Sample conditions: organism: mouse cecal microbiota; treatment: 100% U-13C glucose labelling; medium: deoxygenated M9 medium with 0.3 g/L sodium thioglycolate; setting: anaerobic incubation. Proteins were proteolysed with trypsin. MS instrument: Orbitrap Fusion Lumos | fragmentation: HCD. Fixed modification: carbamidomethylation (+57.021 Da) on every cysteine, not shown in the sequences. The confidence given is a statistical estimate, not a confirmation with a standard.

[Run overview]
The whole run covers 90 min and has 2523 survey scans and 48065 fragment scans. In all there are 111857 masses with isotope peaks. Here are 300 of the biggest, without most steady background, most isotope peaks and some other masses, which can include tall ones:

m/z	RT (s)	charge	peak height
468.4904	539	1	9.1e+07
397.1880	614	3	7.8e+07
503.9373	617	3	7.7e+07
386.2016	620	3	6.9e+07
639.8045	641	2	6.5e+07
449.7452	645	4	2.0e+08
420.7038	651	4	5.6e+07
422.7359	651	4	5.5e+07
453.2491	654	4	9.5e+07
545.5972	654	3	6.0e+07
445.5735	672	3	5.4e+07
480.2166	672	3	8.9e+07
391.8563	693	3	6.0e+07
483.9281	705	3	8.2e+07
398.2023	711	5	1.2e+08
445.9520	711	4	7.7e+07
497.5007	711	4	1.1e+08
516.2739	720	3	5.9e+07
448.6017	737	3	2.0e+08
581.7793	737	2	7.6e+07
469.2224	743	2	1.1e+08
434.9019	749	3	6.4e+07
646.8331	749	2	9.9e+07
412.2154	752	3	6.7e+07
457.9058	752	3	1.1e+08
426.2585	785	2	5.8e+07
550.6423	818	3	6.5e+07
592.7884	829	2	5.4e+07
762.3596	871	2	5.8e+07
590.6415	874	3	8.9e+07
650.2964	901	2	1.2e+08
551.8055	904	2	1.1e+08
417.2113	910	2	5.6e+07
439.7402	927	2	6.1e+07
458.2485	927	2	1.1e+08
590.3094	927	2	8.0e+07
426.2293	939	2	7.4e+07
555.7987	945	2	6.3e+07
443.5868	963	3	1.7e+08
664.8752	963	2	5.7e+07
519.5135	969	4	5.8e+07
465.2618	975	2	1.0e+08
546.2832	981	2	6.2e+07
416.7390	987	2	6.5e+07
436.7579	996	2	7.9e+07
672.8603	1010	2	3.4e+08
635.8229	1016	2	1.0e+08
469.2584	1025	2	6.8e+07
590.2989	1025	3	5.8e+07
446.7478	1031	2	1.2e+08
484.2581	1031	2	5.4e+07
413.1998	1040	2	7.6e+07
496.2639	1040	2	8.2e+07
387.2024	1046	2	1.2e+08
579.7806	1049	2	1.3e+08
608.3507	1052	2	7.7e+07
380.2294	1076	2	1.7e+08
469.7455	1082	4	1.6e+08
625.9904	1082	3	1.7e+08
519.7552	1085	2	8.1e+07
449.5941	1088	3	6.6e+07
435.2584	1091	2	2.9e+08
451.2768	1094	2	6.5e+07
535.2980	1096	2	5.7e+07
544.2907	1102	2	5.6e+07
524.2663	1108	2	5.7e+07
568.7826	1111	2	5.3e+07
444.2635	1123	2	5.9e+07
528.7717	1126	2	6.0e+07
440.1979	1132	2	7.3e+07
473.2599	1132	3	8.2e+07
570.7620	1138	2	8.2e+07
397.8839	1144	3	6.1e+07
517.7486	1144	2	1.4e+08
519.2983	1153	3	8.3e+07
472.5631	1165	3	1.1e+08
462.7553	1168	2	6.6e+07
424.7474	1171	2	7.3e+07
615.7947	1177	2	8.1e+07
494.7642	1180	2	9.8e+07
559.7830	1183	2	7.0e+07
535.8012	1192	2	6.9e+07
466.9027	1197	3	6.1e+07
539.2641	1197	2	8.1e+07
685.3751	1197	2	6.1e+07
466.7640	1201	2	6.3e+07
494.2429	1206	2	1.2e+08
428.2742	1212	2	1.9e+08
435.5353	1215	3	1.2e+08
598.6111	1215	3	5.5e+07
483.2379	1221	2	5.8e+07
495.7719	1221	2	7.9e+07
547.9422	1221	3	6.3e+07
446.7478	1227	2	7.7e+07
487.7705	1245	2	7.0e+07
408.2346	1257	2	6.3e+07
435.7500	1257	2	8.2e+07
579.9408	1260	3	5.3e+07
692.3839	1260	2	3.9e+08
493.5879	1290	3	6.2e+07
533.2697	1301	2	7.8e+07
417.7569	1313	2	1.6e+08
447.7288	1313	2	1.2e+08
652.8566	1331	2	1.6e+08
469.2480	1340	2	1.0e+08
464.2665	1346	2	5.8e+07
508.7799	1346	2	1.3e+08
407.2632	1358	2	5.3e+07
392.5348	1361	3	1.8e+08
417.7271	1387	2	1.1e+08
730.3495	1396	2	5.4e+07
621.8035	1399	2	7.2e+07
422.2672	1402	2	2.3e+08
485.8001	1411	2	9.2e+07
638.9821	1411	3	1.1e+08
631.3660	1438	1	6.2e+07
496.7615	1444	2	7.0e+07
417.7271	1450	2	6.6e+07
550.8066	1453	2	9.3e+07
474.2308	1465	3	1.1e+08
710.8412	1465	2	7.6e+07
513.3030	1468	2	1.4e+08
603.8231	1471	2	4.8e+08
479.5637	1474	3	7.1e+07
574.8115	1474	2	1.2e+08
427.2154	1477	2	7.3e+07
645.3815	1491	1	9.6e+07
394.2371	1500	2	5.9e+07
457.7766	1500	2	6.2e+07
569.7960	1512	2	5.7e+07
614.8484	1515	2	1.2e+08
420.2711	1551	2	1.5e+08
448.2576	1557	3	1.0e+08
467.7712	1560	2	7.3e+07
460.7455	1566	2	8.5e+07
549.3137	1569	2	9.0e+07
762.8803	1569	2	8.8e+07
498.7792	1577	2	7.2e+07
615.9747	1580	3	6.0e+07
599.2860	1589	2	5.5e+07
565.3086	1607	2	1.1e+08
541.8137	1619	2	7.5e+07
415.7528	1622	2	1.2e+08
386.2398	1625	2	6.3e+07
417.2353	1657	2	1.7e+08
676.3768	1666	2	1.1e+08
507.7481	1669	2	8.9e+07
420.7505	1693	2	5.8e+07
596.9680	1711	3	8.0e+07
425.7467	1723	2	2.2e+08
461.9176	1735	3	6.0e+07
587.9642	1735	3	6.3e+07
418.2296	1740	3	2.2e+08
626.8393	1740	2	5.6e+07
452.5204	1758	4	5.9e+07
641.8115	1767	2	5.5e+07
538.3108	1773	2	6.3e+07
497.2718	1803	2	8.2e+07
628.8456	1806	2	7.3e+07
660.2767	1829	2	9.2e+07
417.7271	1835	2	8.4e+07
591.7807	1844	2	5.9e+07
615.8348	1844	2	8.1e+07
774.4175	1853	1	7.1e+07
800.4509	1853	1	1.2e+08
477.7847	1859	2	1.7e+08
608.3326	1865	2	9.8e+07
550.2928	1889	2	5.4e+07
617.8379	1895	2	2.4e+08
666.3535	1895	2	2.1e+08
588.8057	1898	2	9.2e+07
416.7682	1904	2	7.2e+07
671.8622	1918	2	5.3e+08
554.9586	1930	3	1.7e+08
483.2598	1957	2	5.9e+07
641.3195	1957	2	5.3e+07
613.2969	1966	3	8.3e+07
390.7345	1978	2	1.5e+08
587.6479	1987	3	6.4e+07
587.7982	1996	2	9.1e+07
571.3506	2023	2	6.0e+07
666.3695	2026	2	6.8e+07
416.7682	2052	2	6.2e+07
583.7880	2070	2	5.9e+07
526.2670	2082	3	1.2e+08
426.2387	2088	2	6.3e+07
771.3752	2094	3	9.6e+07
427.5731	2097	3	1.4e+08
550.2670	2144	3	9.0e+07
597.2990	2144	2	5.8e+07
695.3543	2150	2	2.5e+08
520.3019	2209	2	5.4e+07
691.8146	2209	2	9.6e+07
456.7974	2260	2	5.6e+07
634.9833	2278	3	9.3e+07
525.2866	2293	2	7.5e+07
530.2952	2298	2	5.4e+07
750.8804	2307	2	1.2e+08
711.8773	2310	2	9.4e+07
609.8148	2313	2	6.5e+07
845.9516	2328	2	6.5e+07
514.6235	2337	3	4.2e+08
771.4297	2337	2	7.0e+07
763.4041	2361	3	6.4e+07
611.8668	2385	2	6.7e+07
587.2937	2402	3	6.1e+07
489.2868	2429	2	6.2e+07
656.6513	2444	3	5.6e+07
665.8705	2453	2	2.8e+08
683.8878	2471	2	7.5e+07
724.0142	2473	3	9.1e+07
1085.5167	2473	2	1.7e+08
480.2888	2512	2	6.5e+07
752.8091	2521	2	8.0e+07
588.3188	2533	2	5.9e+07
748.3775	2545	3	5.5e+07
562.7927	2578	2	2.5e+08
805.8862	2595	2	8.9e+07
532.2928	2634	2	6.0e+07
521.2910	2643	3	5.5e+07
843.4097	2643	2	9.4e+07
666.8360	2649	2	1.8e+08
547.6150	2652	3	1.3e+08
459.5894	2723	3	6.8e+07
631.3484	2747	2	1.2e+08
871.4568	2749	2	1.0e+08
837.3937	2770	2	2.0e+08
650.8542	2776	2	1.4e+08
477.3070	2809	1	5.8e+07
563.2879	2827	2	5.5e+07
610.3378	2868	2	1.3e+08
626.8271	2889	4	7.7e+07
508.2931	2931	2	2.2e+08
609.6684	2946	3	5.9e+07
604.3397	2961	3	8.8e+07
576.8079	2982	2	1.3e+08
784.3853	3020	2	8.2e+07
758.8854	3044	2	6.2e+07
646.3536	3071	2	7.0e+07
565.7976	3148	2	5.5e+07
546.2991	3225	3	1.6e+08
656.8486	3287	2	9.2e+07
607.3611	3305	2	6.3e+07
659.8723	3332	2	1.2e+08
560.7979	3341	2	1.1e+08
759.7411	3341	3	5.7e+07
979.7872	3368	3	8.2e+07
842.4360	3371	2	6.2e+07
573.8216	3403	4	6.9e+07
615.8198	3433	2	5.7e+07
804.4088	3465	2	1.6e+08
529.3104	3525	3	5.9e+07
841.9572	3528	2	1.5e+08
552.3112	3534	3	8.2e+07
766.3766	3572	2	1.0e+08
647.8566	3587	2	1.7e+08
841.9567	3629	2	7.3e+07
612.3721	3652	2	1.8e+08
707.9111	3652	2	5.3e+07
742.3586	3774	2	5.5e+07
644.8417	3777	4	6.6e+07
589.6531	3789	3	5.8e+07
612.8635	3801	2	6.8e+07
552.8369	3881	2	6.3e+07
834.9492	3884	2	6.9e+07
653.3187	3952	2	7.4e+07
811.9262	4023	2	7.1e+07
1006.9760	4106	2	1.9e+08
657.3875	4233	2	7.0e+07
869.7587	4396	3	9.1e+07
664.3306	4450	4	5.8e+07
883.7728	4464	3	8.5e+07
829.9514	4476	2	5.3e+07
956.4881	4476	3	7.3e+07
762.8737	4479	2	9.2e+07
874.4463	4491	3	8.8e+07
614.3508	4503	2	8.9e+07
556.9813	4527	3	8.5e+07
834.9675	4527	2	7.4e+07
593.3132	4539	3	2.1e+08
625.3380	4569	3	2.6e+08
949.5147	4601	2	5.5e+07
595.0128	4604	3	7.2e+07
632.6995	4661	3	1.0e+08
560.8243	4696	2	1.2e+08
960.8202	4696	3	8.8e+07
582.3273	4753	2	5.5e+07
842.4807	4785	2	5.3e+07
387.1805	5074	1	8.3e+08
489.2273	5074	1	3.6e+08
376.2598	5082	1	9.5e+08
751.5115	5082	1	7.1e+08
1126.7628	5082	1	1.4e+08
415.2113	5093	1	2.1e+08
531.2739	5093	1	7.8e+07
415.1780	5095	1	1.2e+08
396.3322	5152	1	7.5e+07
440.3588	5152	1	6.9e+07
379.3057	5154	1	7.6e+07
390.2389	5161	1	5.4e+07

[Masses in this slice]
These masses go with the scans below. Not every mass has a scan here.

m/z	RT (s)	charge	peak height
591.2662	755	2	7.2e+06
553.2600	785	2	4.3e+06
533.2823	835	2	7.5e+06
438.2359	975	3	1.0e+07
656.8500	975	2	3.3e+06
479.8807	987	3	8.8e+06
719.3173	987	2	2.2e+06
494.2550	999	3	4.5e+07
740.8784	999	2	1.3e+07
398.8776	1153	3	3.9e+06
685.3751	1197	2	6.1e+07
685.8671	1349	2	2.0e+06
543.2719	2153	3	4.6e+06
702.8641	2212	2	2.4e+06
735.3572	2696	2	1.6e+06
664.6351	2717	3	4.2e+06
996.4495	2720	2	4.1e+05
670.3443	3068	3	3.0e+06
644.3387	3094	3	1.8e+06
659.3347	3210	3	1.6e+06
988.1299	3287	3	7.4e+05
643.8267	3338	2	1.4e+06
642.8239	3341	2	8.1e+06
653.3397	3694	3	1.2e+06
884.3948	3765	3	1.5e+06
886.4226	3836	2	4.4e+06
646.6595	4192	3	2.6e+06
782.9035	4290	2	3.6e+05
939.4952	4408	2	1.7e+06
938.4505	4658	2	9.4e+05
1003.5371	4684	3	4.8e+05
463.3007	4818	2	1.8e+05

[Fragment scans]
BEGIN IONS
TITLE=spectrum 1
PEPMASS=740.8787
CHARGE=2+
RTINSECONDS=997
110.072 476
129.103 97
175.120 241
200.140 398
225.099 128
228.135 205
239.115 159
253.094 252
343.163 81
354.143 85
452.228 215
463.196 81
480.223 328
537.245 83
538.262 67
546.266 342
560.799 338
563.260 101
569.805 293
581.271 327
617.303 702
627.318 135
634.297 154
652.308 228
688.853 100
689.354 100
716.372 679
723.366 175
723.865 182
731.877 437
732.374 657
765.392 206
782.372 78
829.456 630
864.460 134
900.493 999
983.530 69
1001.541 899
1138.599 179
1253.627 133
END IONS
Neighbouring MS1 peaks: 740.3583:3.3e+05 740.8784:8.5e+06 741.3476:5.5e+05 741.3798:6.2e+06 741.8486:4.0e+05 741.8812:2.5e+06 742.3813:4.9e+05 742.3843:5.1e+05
Top hit: NLDHTALVAGANER
Match confidence: very strong
Peak annotations:
900.493,y9
1001.541,y10
617.303,y6
716.372,y7
732.374,parent-17(2+)
829.456,y8
110.072,imm H
731.877,parent-18(2+)
200.140,a2
546.266,y5
560.799,y11-18(2+)
480.223,b4
581.271,b5
569.805,y11(2+)
253.094,int. DH
175.120,y1
652.308,b6
452.228,a4
765.392,b7
228.135,b2
1138.599,y11
239.115,int. HT
634.297,b6-18
627.318,y12(2+)
864.460,b8
1253.627,y12
225.099,int. DH-28
563.260,b5-18
354.143,int. DHT
343.163,b3
463.196,b4-17
983.530,y10-18

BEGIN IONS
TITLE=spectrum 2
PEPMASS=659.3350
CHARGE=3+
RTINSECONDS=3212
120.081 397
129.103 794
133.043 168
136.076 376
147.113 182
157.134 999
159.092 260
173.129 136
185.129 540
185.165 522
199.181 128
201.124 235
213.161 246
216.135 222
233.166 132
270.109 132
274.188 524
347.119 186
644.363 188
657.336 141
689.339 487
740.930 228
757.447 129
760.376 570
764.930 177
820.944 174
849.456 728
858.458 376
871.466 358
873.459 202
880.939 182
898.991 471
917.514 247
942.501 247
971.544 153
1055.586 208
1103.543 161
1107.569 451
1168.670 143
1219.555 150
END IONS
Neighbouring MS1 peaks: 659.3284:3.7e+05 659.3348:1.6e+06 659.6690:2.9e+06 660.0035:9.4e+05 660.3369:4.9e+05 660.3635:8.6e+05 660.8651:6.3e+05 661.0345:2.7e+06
Top hit: SKSLEVIADCLAGFNHSK
Match confidence: strong
Peak annotations:
129.103,y1-18
760.376,y7
689.339,y6
120.081,imm F
216.135,b2
873.459,y8
644.363,b6
880.939,y16(2+)
147.113,y1
133.043,imm C(cam)
1103.543,b10
1219.555,y11
757.447,b7

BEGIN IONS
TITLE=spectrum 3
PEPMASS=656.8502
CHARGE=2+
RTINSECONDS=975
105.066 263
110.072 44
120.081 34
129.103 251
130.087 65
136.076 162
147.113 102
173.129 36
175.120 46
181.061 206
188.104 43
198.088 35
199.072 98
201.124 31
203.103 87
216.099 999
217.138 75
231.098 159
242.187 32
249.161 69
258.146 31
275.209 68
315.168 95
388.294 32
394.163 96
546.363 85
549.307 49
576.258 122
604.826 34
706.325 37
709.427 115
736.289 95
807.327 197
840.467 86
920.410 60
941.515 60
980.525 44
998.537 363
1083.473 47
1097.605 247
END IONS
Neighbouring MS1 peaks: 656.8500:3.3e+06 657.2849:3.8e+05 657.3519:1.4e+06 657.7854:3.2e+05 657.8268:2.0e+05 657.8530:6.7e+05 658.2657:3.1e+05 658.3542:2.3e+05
Top hit: SQVGTMYGTLKK
Match confidence: very strong
Peak annotations:
216.099,b2
998.537,y9
129.103,y1-18
1097.605,y10
136.076,imm Y
709.427,y6
147.113,y1
199.072,b2-17
315.168,b3
840.467,y7
546.363,y5
275.209,y2
130.087,y1-17
941.515,y8
549.307,y10(2+)
980.525,y9-18
188.104,a2
198.088,b2-18
604.826,y11-17(2+)
242.187,int. LK
388.294,y3
258.146,int. VGT
Likely co-fragmented peptide: TEYIACPSCGR/2 at m/z 657.28, with y1 175.120, b2 231.098, b3 394.163, y5 576.258, y6 736.289, y7 807.327, y8 920.410, y9 1083.473

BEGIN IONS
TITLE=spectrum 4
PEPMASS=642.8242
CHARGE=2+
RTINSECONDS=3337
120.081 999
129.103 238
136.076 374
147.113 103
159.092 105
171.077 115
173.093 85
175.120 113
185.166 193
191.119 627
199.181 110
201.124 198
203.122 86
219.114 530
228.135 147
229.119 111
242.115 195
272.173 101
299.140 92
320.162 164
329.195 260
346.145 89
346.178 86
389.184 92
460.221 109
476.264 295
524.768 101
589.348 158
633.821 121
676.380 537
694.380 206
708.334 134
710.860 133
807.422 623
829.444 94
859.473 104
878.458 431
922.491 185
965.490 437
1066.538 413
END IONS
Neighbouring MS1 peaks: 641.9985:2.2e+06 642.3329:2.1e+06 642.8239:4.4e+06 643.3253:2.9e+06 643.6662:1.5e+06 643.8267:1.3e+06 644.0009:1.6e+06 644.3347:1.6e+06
Top hit: FATSAMSIFGPR
Match confidence: very strong
Peak annotations:
120.081,imm F
191.119,a2
807.422,y7
676.380,y6
219.114,b2
965.490,y9
878.458,y8
1066.538,y10
476.264,y4
329.195,y3
201.124,int. SI
320.162,b3
589.348,y5
633.821,parent-18(2+)
175.120,y1
460.221,b5-18
524.768,y10-18(2+)
272.173,y2
389.184,b4-18
173.093,int. AT

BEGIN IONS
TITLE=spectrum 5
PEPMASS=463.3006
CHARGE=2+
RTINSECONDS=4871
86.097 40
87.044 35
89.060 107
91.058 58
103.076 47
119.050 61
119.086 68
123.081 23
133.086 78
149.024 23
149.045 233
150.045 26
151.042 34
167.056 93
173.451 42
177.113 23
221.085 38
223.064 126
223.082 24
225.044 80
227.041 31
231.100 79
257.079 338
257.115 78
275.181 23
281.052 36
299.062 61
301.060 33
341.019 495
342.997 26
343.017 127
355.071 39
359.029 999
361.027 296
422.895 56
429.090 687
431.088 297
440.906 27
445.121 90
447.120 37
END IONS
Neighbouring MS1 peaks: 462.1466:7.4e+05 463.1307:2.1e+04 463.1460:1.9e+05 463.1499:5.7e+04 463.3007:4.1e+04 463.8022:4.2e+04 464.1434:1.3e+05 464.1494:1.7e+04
Top hit: no confident match

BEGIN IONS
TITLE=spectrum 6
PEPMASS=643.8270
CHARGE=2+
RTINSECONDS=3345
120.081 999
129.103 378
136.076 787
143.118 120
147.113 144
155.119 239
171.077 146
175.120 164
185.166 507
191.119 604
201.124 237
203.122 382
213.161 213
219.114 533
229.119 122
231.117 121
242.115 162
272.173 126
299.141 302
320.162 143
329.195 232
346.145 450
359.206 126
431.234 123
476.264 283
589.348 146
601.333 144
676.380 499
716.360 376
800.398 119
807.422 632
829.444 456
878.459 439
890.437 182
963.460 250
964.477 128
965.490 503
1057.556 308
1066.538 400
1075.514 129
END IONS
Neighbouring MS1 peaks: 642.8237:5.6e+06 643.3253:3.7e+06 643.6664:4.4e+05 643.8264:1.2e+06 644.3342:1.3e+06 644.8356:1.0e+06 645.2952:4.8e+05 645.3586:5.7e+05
Top hit: FATSAMSIFGPR with an M+2 precursor
Match confidence: very strong
Peak annotations:
120.081,imm F
807.422,y7
191.119,a2
219.114,b2
965.490,y9
676.380,y6
878.459,y8
1066.538,y10
476.264,y4
201.124,int. SI
329.195,y3
175.120,y1
589.348,y5
320.162,b3
272.173,y2

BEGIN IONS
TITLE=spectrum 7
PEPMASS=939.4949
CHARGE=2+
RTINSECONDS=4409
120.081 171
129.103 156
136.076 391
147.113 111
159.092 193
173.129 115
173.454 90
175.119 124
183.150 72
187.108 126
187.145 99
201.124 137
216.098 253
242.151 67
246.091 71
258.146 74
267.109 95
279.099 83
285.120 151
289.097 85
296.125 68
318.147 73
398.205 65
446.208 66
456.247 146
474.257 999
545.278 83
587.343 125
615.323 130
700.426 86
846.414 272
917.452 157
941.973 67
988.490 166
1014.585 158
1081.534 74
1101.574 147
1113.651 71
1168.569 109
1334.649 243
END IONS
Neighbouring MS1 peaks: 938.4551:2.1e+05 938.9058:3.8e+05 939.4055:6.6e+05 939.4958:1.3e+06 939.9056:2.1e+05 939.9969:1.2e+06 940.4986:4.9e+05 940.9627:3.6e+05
Top hit: NTSLGEYVSQVLIPTEK
Match confidence: strong
Peak annotations:
474.257,y4
136.076,imm Y
216.098,b2
1014.585,y9
129.103,y1-18
285.120,b3-18
456.247,y4-18
201.124,int. SL
187.108,int. VS
587.343,y5
173.129,int. SL-28
147.113,y1
700.426,y6
258.146,y2-18
1113.651,y10
398.205,b4-18

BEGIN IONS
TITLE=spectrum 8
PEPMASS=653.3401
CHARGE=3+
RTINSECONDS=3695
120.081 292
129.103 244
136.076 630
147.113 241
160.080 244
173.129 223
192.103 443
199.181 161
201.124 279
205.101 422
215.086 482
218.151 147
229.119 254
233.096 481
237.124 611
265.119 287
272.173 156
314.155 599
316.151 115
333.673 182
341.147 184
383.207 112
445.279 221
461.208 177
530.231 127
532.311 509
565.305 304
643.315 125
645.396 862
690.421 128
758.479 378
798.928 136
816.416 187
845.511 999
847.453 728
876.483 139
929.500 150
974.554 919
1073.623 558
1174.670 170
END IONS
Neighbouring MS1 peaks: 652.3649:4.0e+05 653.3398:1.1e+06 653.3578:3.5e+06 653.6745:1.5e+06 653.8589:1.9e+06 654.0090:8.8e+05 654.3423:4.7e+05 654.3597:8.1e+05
Top hit: YTPGFVHQVIYETYLK
Match confidence: strong
Peak annotations:
847.453,y14(2+)
136.076,imm Y
237.124,a2
565.305,y14(3+)
120.081,imm F
265.119,b2
129.103,y1-18
147.113,y1
816.416,y6
929.500,y7
798.928,y13(2+)
Likely co-fragmented peptide: MTVESIISGAVAK/2 at m/z 653.36, with y2 218.151, b2 233.096, y5 445.279, b4 461.208, y6 532.311, y7 645.396, y8 758.479, y9 845.511, y10 974.554, y11 1073.623, y12 1174.670

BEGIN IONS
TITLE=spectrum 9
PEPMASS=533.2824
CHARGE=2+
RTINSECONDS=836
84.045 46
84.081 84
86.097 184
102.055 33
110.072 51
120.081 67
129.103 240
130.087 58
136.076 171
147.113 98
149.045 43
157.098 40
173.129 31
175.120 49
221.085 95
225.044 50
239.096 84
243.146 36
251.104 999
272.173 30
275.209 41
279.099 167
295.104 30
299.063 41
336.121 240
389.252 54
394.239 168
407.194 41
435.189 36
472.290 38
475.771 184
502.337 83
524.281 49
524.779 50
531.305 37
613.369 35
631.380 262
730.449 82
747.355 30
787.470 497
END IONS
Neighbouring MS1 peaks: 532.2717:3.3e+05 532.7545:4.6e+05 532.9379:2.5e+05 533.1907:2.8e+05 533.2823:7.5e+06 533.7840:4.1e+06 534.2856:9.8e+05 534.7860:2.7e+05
Top hit: DYGVELNKK
Match confidence: very strong
Peak annotations:
251.104,a2
787.470,y7
631.380,y5
336.121,b3
129.103,y1-18
86.097,imm L/I
475.771,y8(2+)
136.076,imm Y
394.239,y7(2+)
279.099,b2
147.113,y1
84.081,imm K-17
502.337,y4
730.449,y6
130.087,y1-17
389.252,y3
524.779,parent-18(2+) iso1
524.281,parent-18(2+)
84.045,imm E-18
275.209,y2
407.194,a4
157.098,int. GV
243.146,int. NK
435.189,b4
613.369,y5-18
102.055,imm E

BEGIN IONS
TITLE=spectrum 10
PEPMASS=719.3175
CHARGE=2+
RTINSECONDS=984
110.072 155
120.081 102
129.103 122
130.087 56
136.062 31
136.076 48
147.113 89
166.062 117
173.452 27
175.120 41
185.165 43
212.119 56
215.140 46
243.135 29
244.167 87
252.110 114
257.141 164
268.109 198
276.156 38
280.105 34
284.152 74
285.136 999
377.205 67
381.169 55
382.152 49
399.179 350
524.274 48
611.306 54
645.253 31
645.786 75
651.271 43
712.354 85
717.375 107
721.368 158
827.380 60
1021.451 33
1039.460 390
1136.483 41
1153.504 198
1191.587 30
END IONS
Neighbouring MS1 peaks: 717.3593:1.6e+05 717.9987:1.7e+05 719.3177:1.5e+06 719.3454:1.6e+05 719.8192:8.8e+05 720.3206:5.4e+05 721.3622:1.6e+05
Top hit: FHNPDDTSFTEK
Match confidence: very strong
Peak annotations:
285.136,b2
1039.460,y9
399.179,b3
1153.504,y10
257.141,a2
110.072,imm H
129.103,y1-18
252.110,int. HN
120.081,imm F
147.113,y1
712.354,y6
645.786,y11(2+)
377.205,y3
827.380,y7
130.087,y1-17
381.169,b3-18
611.306,y5
382.152,b3-17
524.274,y4
1136.483,y10-17
276.156,y2
1021.451,y9-18

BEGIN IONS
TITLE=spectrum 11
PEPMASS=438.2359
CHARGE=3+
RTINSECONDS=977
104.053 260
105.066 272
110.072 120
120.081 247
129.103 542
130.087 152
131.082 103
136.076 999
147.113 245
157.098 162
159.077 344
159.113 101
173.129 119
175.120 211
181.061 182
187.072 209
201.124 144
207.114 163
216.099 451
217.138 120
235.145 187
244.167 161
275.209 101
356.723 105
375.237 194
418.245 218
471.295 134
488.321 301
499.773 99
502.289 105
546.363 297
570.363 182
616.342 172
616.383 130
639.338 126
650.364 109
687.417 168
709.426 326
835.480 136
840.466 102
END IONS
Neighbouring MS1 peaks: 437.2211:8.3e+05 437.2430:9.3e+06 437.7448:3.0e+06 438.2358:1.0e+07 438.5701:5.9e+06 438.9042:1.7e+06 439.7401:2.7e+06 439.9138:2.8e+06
Same neutral mass as scan 3, in a different charge state and at about the same time. The peaks in common include that scan's b2, y1, y2, y5, y6 and y7.
Top hit: SQVGTMYGTLKK
Match confidence: very strong
Peak annotations:
136.076,imm Y
129.103,y1-18
216.099,b2
709.426,y6
546.363,y5
104.053,imm M
147.113,y1
130.087,y1-17
840.466,y7
275.209,y2
499.773,y9(2+)

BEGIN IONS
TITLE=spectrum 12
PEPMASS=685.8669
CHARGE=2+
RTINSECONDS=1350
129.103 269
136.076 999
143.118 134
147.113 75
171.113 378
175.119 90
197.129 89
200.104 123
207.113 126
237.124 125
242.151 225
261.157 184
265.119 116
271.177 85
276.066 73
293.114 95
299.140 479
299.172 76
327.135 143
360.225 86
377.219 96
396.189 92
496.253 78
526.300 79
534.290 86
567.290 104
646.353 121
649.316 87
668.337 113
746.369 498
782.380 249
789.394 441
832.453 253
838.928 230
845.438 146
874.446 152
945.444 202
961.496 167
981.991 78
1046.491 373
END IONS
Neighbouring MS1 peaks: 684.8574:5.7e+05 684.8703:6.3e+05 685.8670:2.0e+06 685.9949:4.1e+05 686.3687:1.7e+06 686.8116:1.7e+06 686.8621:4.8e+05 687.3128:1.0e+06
Top hit: AGAVNIVPN(+0.98)STGAAK
Match confidence: very strong
Peak annotations:
746.369,y8
129.103,y1-18
845.438,y9
200.104,b3
396.189,b5-17
649.316,y7
534.290,y6
271.177,y3-18
526.300,b6
299.172,b4
147.113,y1

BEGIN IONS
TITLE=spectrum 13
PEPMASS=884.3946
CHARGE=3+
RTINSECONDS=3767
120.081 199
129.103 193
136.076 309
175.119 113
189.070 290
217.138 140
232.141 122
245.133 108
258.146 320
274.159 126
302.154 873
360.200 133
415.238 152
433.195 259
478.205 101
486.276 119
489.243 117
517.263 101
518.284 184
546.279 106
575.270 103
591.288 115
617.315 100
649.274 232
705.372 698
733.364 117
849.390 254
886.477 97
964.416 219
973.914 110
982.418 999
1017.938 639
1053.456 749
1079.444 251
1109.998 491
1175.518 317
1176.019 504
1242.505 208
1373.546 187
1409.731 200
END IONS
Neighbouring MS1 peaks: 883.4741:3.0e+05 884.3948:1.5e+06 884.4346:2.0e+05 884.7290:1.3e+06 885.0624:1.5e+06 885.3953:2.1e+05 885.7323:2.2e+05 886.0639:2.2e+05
Top hit: MGIMLAAPAGHDIMYDDSLCEQGR
Match confidence: very strong
Peak annotations:
982.418,y17(2+)
302.154,b3
1053.456,y19(2+)
1017.938,y18(2+)
1176.019,y21(2+) iso1
1109.998,y20(2+)
1175.518,y21(2+)
136.076,imm Y
189.070,b2
433.195,b4
849.390,y7
1079.444,y9
649.274,y5
964.416,y8
1242.505,y10
1373.546,y11
518.284,a5
415.238,int. GIML
217.138,int. IM-28
360.200,y3
274.159,a3
232.141,y2
489.243,y4
591.288,int. PAGHDI
175.119,y1
973.914,y17-17(2+)
245.133,int. IM
546.279,b5
478.205,int. PAGHD
617.315,b6

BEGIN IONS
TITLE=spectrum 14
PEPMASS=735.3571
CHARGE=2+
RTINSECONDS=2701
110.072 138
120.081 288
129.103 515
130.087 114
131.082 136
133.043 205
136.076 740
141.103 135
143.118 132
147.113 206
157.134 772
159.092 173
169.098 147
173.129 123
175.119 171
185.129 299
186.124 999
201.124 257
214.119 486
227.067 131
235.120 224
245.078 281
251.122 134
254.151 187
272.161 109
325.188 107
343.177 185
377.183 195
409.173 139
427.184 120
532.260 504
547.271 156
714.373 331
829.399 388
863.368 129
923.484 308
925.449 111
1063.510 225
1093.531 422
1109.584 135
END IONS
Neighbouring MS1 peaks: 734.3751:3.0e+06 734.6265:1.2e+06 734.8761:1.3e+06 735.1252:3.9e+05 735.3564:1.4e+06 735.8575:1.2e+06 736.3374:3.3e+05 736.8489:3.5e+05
Top hit: unknown

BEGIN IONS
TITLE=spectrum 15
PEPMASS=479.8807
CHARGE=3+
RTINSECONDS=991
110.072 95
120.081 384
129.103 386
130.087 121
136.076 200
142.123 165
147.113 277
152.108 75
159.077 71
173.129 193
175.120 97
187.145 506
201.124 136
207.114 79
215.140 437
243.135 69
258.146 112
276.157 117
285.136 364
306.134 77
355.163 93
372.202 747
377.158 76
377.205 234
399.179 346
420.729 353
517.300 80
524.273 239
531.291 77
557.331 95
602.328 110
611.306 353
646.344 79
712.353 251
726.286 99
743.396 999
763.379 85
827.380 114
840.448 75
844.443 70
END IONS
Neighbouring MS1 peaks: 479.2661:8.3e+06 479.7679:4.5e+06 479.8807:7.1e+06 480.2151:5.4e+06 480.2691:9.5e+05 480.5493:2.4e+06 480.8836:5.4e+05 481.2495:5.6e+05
The same neutral mass as scan 10, in a different charge state and at about the same time. The peaks in common include scan 10's b3, y1, y2, y3, y4, y5, y6 and y7.
Top hit: FHNPDDTSFTEK
Match confidence: very strong
Peak annotations:
129.103,y1-18
120.081,imm F
285.136,b2
611.306,y5
399.179,b3
147.113,y1
712.353,y6
524.273,y4
377.205,y3
130.087,y1-17
276.157,y2
827.380,y7
258.146,y2-18
726.286,b6
110.072,imm H
306.134,b5(2+)
Likely co-fragmented peptide: ITPEQLEK/2 at m/z 479.27, with b2 215.140, y4 517.300, y5 646.344, y6 743.396, y7 844.443

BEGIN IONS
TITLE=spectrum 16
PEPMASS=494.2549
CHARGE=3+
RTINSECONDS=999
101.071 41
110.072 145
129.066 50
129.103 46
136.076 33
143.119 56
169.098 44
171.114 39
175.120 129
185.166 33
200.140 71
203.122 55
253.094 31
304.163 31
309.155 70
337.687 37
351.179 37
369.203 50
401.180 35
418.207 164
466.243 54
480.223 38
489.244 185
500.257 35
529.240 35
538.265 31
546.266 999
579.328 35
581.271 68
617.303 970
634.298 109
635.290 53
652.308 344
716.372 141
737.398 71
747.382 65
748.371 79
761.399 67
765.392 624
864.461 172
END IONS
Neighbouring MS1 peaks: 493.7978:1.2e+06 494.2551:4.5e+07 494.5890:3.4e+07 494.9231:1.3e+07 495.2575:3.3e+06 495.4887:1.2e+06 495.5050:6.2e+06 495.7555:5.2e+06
The same neutral mass as scan 1, in a different charge state and at about the same time. Recurring here: scan 1's b5, b6, b7, b8, y1, y5, y6 and y7.
Top hit: NLDHTALVAGANER
Match confidence: very strong
Peak annotations:
546.266,y5
617.303,y6
765.392,b7
652.308,b6
489.244,y4
864.461,b8
418.207,y3
110.072,imm H
716.372,y7
175.120,y1
634.298,b6-18
748.371,b7-17
737.398,a7
200.140,a2
309.155,y6(2+)
581.271,b5
747.382,b7-18
143.119,int. VA-28
129.066,int. AG
101.071,int. AG-28
171.114,int. VA
480.223,b4
401.180,y3-17
529.240,y5-17
304.163,y2
253.094,int. DH

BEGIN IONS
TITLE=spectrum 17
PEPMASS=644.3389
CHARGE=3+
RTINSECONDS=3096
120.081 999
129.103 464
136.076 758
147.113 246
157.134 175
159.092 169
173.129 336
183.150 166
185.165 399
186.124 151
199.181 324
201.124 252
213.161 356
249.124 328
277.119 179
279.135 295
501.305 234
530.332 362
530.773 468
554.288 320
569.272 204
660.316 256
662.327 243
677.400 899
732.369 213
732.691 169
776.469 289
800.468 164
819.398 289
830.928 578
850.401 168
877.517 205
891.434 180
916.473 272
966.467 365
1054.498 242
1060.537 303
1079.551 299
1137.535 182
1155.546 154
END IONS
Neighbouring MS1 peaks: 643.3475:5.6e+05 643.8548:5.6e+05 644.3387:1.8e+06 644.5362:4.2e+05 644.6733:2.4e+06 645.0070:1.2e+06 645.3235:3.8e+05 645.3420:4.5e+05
Top hit: VGGTPHLDGGYTVFGQVVK
Match confidence: strong
Peak annotations:
120.081,imm F
677.400,y6
136.076,imm Y
129.103,a2
530.332,y5
173.129,y3(2+)
776.469,y7
916.473,y18(2+)
201.124,int. TV
147.113,y1
1054.498,b11
877.517,y8
569.272,b12-18(2+)
1137.535,b12-18
891.434,b10
1155.546,b12
186.124,a3

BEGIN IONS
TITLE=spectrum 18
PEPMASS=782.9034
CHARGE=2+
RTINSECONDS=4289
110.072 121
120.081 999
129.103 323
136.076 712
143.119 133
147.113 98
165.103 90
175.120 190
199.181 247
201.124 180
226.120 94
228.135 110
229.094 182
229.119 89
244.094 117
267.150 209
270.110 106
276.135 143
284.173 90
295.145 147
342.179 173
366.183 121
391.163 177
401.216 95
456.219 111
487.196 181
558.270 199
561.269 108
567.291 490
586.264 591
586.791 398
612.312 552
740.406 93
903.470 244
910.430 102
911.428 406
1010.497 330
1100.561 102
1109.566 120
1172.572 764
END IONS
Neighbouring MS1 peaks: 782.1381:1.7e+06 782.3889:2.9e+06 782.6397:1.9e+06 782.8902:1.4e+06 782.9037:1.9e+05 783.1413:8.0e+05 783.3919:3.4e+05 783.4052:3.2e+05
Top hit: FFAVDNIESALNPK
Match confidence: strong
Peak annotations:
120.081,imm F
129.103,y1-18
267.150,a2
295.145,b2
366.183,b3
1100.561,y10
147.113,y1
740.406,y7-18
Likely co-fragmented peptide: YEGHVPVEVVFQDINNLPGDYKPNPER/4 at m/z 782.14, with y1 175.120, y3 401.216, b4 487.196, b5 586.264, y5 612.312, y7 903.470, b8 911.428, b9 1010.497, b10 1109.566, y10 1172.572

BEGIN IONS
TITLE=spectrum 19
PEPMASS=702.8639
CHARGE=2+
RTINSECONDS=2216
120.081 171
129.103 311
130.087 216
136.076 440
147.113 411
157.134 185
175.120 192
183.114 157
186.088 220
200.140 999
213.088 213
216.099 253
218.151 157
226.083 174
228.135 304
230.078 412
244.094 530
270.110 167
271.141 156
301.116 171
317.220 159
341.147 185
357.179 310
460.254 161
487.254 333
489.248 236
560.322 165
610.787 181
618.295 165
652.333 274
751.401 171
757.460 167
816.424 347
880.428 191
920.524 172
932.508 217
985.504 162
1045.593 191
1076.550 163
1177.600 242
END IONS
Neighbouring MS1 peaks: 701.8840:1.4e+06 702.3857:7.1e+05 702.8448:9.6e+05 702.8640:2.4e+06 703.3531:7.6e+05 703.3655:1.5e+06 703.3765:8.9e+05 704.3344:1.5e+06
Top hit: NLTDSEAETIIAK
Match confidence: strong
Peak annotations:
200.140,a2
147.113,y1
129.103,y1-18
228.135,b2
1177.600,y11
130.087,y1-17
1076.550,y10
218.151,y2

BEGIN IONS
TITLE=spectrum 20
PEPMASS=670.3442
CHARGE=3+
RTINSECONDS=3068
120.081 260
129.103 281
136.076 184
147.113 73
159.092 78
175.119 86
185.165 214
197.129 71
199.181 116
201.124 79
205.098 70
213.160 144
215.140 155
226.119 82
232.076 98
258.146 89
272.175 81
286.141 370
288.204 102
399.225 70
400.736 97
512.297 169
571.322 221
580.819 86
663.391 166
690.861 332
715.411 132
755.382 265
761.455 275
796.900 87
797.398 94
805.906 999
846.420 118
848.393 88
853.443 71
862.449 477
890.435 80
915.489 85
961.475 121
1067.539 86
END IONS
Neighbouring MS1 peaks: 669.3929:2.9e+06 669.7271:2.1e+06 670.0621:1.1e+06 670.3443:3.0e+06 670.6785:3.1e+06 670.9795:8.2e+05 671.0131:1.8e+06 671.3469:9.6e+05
Top hit: GDILTEGYSTEKGELALGR
Match confidence: strong
Peak annotations:
805.906,y15(2+)
862.449,y16(2+)
286.141,b3
690.861,y13(2+)
755.382,y14(2+)
136.076,imm Y
215.140,int. LT
715.411,y7
797.398,y15-18(2+) iso1
258.146,a3
796.900,y15-18(2+)
175.119,y1
580.819,y11(2+)
853.443,y16-18(2+)
197.129,int. LT-18
399.225,b4

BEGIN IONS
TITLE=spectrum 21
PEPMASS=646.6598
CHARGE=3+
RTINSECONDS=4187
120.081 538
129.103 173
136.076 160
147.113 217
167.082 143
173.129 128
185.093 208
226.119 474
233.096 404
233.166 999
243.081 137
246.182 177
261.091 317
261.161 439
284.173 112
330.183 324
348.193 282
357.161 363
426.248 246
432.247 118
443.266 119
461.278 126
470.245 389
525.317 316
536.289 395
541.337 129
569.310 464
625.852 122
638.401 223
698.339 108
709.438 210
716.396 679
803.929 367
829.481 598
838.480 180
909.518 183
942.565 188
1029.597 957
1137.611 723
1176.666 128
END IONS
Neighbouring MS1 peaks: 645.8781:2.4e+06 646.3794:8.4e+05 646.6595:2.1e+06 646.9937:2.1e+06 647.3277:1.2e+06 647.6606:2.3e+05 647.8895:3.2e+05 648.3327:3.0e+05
Top hit: EMAPQMLPMAEALVAAHK
Match confidence: very strong
Peak annotations:
1137.611,y11
569.310,y11(2+)
233.096,a2
536.289,y15(3+)
470.245,int. PQML
803.929,y15(2+)
357.161,int. PQM
261.091,b2
525.317,y5
426.248,y4
638.401,y6
147.113,y1
709.438,y7
909.518,y9
838.480,y8
129.103,y1-18
243.081,b2-18
625.852,y12(2+)
284.173,y2
698.339,int. PQMLPM

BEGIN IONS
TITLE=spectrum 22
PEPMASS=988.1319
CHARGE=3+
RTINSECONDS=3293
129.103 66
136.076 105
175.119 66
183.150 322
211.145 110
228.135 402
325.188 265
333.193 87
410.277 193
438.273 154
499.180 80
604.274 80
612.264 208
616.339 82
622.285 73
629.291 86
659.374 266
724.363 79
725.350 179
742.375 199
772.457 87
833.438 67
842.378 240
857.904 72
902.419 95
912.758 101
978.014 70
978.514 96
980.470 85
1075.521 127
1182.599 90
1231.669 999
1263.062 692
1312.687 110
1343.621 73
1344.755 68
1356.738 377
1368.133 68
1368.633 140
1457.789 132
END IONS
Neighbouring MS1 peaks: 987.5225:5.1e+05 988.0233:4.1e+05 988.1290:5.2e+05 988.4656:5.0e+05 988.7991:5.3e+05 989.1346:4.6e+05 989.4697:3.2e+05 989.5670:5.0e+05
Top hit: LNPIPAEDEQNEDDTVSYVEDASGKVK
Match confidence: weak
Peak annotations:
1263.062,y23(2+)
228.135,b2
325.188,b3
410.277,a4
438.273,b4
1368.633,y25(2+) iso1
136.076,imm Y
1182.599,y11
1368.133,y25(2+)
833.438,y8
129.103,y1-18

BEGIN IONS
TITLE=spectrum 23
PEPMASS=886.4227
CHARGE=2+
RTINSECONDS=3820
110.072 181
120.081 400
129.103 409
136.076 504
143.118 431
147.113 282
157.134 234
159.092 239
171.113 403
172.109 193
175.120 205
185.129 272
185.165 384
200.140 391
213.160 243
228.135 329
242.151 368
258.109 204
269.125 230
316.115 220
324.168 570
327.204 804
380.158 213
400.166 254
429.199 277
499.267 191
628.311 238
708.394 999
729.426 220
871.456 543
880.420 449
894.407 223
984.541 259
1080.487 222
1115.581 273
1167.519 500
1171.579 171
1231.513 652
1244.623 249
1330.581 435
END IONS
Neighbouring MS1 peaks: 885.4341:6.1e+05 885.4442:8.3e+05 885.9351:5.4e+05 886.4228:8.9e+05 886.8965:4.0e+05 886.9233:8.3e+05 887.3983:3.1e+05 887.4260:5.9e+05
Top hit: GGPGMQEMLYPTSYIK
Match confidence: very strong
Peak annotations:
708.394,y6
871.456,y7
136.076,imm Y
129.103,y1-18
147.113,y1
1115.581,y9
984.541,y8
400.166,b5
1244.623,y10
269.125,b4

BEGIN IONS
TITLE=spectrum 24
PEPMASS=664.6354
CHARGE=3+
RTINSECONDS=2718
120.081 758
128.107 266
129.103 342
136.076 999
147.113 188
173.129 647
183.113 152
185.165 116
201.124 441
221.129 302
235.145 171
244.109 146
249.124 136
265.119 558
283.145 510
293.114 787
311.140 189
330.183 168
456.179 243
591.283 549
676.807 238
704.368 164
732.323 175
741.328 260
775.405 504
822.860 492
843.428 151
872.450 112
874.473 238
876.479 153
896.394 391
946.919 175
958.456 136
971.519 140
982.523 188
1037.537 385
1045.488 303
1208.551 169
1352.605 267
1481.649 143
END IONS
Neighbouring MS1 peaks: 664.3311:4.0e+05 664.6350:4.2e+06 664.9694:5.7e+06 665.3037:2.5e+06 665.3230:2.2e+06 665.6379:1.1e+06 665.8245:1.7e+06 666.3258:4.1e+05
Top hit: VTFYEGSYSDYEEFKK
Match confidence: very strong
Peak annotations:
136.076,imm Y
293.114,int. YE
120.081,imm F
173.129,a2
265.119,int. YE-28
283.145,int. FY-28
822.860,y13(2+)
201.124,b2
896.394,y14(2+)
129.103,y1-18
1045.488,y8
221.129,int. TF-28
1352.605,y11
741.328,y12(2+)
676.807,y11(2+)
311.140,int. FY
147.113,y1
732.323,y12-18(2+)
946.919,y15(2+)
1208.551,y9
330.183,b3-18
183.113,b2-18
843.428,y6
1481.649,y12
249.124,int. TF
958.456,y7

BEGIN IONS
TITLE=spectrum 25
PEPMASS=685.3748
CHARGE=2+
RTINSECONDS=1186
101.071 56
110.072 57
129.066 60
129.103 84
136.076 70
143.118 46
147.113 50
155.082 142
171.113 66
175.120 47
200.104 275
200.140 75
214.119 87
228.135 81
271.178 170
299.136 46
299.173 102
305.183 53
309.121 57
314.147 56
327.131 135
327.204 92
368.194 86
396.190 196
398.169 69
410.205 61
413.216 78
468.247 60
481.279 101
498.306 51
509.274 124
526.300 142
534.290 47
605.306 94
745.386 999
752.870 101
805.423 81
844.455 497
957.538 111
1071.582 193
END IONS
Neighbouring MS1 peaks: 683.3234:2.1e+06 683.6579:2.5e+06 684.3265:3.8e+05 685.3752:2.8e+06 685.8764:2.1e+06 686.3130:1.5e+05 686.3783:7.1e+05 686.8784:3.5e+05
Compared with scan 12, the neutral mass is about 0.98 Da lighter. Shared peaks include scan 12's b3, b4, b6, y1 and y6. Moved by the same mass: scan 12's y8 to 745.386, y9 to 844.455.
Top hit: AGAVNIVPNSTGAAK
Match confidence: very strong
Peak annotations:
745.386,y8
844.455,y9
200.104,b3
396.190,b5-17
1071.582,y11
271.178,y3-18
526.300,b6
509.274,b6-17
957.538,y10
299.173,b4
327.204,int. VNI
214.119,int. VN
129.103,y1-18
228.135,int. NI
413.216,b5
200.140,y2-18
171.113,int. AV
129.066,b2
101.071,a2
498.306,a6
147.113,y1
534.290,y6
299.136,int. PNS
143.118,int. AV-28

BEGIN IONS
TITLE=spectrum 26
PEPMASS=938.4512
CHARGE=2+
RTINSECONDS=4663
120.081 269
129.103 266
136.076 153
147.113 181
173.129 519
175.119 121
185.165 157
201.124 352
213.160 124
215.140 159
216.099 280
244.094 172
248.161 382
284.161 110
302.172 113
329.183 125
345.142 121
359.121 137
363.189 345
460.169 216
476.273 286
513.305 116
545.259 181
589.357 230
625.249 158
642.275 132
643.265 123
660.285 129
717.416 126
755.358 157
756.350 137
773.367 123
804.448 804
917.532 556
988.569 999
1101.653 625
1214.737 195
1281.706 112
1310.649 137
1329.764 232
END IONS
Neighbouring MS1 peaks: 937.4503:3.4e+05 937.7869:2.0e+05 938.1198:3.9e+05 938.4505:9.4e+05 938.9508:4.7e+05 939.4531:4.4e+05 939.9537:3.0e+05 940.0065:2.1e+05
Top hit: VLFGMNELGNFFSGDTK
Match confidence: strong
Peak annotations:
248.161,y2
363.189,y3
120.081,imm F
129.103,y1-18
147.113,y1
185.165,a2
213.160,b2
773.367,b7-18

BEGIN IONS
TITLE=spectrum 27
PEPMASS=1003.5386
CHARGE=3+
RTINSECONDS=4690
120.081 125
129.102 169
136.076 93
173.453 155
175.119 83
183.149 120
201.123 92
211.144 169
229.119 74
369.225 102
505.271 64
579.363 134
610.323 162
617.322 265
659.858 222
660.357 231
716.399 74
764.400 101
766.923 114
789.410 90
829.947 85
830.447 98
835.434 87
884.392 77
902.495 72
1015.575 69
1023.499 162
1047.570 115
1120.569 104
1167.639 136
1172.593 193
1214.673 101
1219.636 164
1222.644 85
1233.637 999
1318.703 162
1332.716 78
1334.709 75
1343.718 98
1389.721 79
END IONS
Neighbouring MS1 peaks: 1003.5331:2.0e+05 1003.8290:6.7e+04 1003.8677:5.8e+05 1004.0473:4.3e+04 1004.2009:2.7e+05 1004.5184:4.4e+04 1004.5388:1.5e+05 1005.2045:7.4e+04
Top hit: DYGFLKPGELVVITSGVPLGMAGTTNMIK
Match confidence: strong
Peak annotations:
1233.637,y12
617.322,y12(2+)
660.357,b12(2+) iso1
659.858,b12(2+)
129.102,y1-18
211.144,int. PL
1219.636,b11
1318.703,b12
610.323,b11(2+)
1023.499,y10
120.081,imm F
183.149,int. PL-28
766.923,b14(2+)
1120.569,b10
764.400,y7
830.447,b16-18(2+) iso1
136.076,imm Y
789.410,y16(2+)
835.434,y8
829.947,b16-18(2+)
1389.721,y14
1332.716,y13
716.399,b13(2+)

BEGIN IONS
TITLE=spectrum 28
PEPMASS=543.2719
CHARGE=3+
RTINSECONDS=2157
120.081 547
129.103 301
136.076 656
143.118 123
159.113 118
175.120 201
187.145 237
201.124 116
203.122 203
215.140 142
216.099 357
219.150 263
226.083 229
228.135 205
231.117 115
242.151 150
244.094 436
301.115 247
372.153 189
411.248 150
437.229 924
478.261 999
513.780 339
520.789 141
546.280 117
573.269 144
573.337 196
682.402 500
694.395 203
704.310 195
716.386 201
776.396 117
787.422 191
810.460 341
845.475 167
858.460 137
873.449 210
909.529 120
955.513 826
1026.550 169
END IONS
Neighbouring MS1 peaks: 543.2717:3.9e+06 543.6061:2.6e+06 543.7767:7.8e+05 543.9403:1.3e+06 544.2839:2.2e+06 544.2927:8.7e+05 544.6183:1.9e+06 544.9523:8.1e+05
Top hit: NEGAVMAPAAGLHFSR
Match confidence: very strong
Peak annotations:
478.261,y9(2+)
955.513,y9
120.081,imm F
244.094,b2
216.099,a2
513.780,y10(2+)
301.115,b3
226.083,b2-18
228.135,int. GAV
203.122,int. VM-28
716.386,y6
175.120,y1
787.422,y7
372.153,b4
1026.550,y10
242.151,int. AGL
858.460,y8
546.280,y4
231.117,int. VM

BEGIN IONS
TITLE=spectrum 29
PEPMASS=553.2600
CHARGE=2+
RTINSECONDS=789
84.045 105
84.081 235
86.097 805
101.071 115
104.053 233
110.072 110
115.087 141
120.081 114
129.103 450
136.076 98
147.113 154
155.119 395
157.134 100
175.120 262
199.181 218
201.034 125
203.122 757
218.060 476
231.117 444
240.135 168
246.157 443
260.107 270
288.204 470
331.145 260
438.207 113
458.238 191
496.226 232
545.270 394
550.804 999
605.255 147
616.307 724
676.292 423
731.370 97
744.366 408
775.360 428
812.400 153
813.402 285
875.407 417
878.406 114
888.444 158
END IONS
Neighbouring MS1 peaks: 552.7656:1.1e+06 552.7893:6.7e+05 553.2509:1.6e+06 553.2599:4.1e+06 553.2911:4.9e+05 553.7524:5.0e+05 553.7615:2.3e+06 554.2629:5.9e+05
Top hit: VMMQASPDAR
Match confidence: very strong
Peak annotations:
203.122,a2
616.307,y6
231.117,b2
246.157,y2
875.407,y8
744.366,y7
545.270,y5
175.120,y1
331.145,int. MQA
104.053,imm M
458.238,y4
101.071,imm Q
438.207,y8(2+)
84.045,imm Q-17

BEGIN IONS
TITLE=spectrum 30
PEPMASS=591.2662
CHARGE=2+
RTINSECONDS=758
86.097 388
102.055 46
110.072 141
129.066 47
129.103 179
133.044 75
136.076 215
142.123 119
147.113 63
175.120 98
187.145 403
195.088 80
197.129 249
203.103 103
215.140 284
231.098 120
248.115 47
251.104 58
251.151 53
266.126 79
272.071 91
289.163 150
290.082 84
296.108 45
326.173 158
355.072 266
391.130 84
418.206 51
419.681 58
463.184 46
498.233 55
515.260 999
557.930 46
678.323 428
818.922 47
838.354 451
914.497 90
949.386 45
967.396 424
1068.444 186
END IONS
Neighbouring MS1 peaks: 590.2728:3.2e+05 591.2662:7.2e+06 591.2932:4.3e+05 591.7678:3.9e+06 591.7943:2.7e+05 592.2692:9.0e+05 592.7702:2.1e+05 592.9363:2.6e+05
Top hit: ITECYPENR
Match confidence: very strong
Peak annotations:
515.260,y4
838.354,y6
678.323,y5
967.396,y7
187.145,a2
86.097,imm L/I
215.140,b2
197.129,b2-18
136.076,imm Y
1068.444,y8
326.173,b3-18
289.163,y2
231.098,int. TE
203.103,int. TE-28
175.120,y1
272.071,int. EC-18
290.082,int. EC
391.130,int. TEC
133.044,imm C(cam)
419.681,y6(2+)
498.233,y4-17
418.206,y3
102.055,imm E
949.386,y7-18

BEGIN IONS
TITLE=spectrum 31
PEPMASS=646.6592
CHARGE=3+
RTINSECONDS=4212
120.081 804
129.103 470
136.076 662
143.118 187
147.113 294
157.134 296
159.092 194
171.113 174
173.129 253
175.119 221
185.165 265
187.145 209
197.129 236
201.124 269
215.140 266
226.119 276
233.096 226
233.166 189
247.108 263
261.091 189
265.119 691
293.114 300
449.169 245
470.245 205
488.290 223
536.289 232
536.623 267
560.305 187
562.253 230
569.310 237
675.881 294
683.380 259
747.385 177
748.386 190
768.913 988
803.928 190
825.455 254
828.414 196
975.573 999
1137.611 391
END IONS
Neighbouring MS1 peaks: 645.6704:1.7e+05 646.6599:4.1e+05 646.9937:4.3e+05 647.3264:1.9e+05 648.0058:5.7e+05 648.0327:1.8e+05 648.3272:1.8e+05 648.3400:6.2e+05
Same precursor as scan 21 and at about the same time. Recurring here: scan 21's b2, y1, y11, y11(2+), y15(2+) and y15(3+).
Top hit: EMAPQMLPMAEALVAAHK
Match confidence: weak
Peak annotations:
129.103,y1-18
1137.611,y11
147.113,y1
536.623,y15(3+) iso1
569.310,y11(2+)
536.289,y15(3+)
233.096,a2
803.928,y15(2+)
261.091,b2
560.305,y11-18(2+)

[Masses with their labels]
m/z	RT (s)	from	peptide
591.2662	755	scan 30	ITECYPENR
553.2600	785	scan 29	VMMQASPDAR
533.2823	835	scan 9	DYGVELNKK
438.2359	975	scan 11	SQVGTMYGTLKK
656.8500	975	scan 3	SQVGTMYGTLKK
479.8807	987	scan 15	FHNPDDTSFTEK
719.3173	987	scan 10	FHNPDDTSFTEK
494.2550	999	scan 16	NLDHTALVAGANER
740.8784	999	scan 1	NLDHTALVAGANER
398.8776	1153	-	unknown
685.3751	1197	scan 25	AGAVNIVPNSTGAAK
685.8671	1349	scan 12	AGAVNIVPN(+0.98)STGAAK
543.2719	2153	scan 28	NEGAVMAPAAGLHFSR
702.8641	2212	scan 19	NLTDSEAETIIAK
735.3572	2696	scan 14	unknown
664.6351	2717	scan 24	VTFYEGSYSDYEEFKK
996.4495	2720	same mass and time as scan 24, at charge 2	VTFYEGSYSDYEEFKK
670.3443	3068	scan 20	GDILTEGYSTEKGELALGR
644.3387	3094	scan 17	VGGTPHLDGGYTVFGQVVK
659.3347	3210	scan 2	SKSLEVIADCLAGFNHSK
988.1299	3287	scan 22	LNPIPAEDEQNEDDTVSYVEDASGKVK (uncertain)
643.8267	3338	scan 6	FATSAMSIFGPR with an M+2 precursor
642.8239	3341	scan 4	FATSAMSIFGPR
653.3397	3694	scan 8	YTPGFVHQVIYETYLK
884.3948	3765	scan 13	MGIMLAAPAGHDIMYDDSLCEQGR
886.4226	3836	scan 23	GGPGMQEMLYPTSYIK
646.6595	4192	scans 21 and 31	EMAPQMLPMAEALVAAHK
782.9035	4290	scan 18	FFAVDNIESALNPK
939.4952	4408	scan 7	NTSLGEYVSQVLIPTEK
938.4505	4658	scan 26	VLFGMNELGNFFSGDTK
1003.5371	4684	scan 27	DYGFLKPGELVVITSGVPLGMAGTTNMIK
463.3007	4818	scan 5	unknown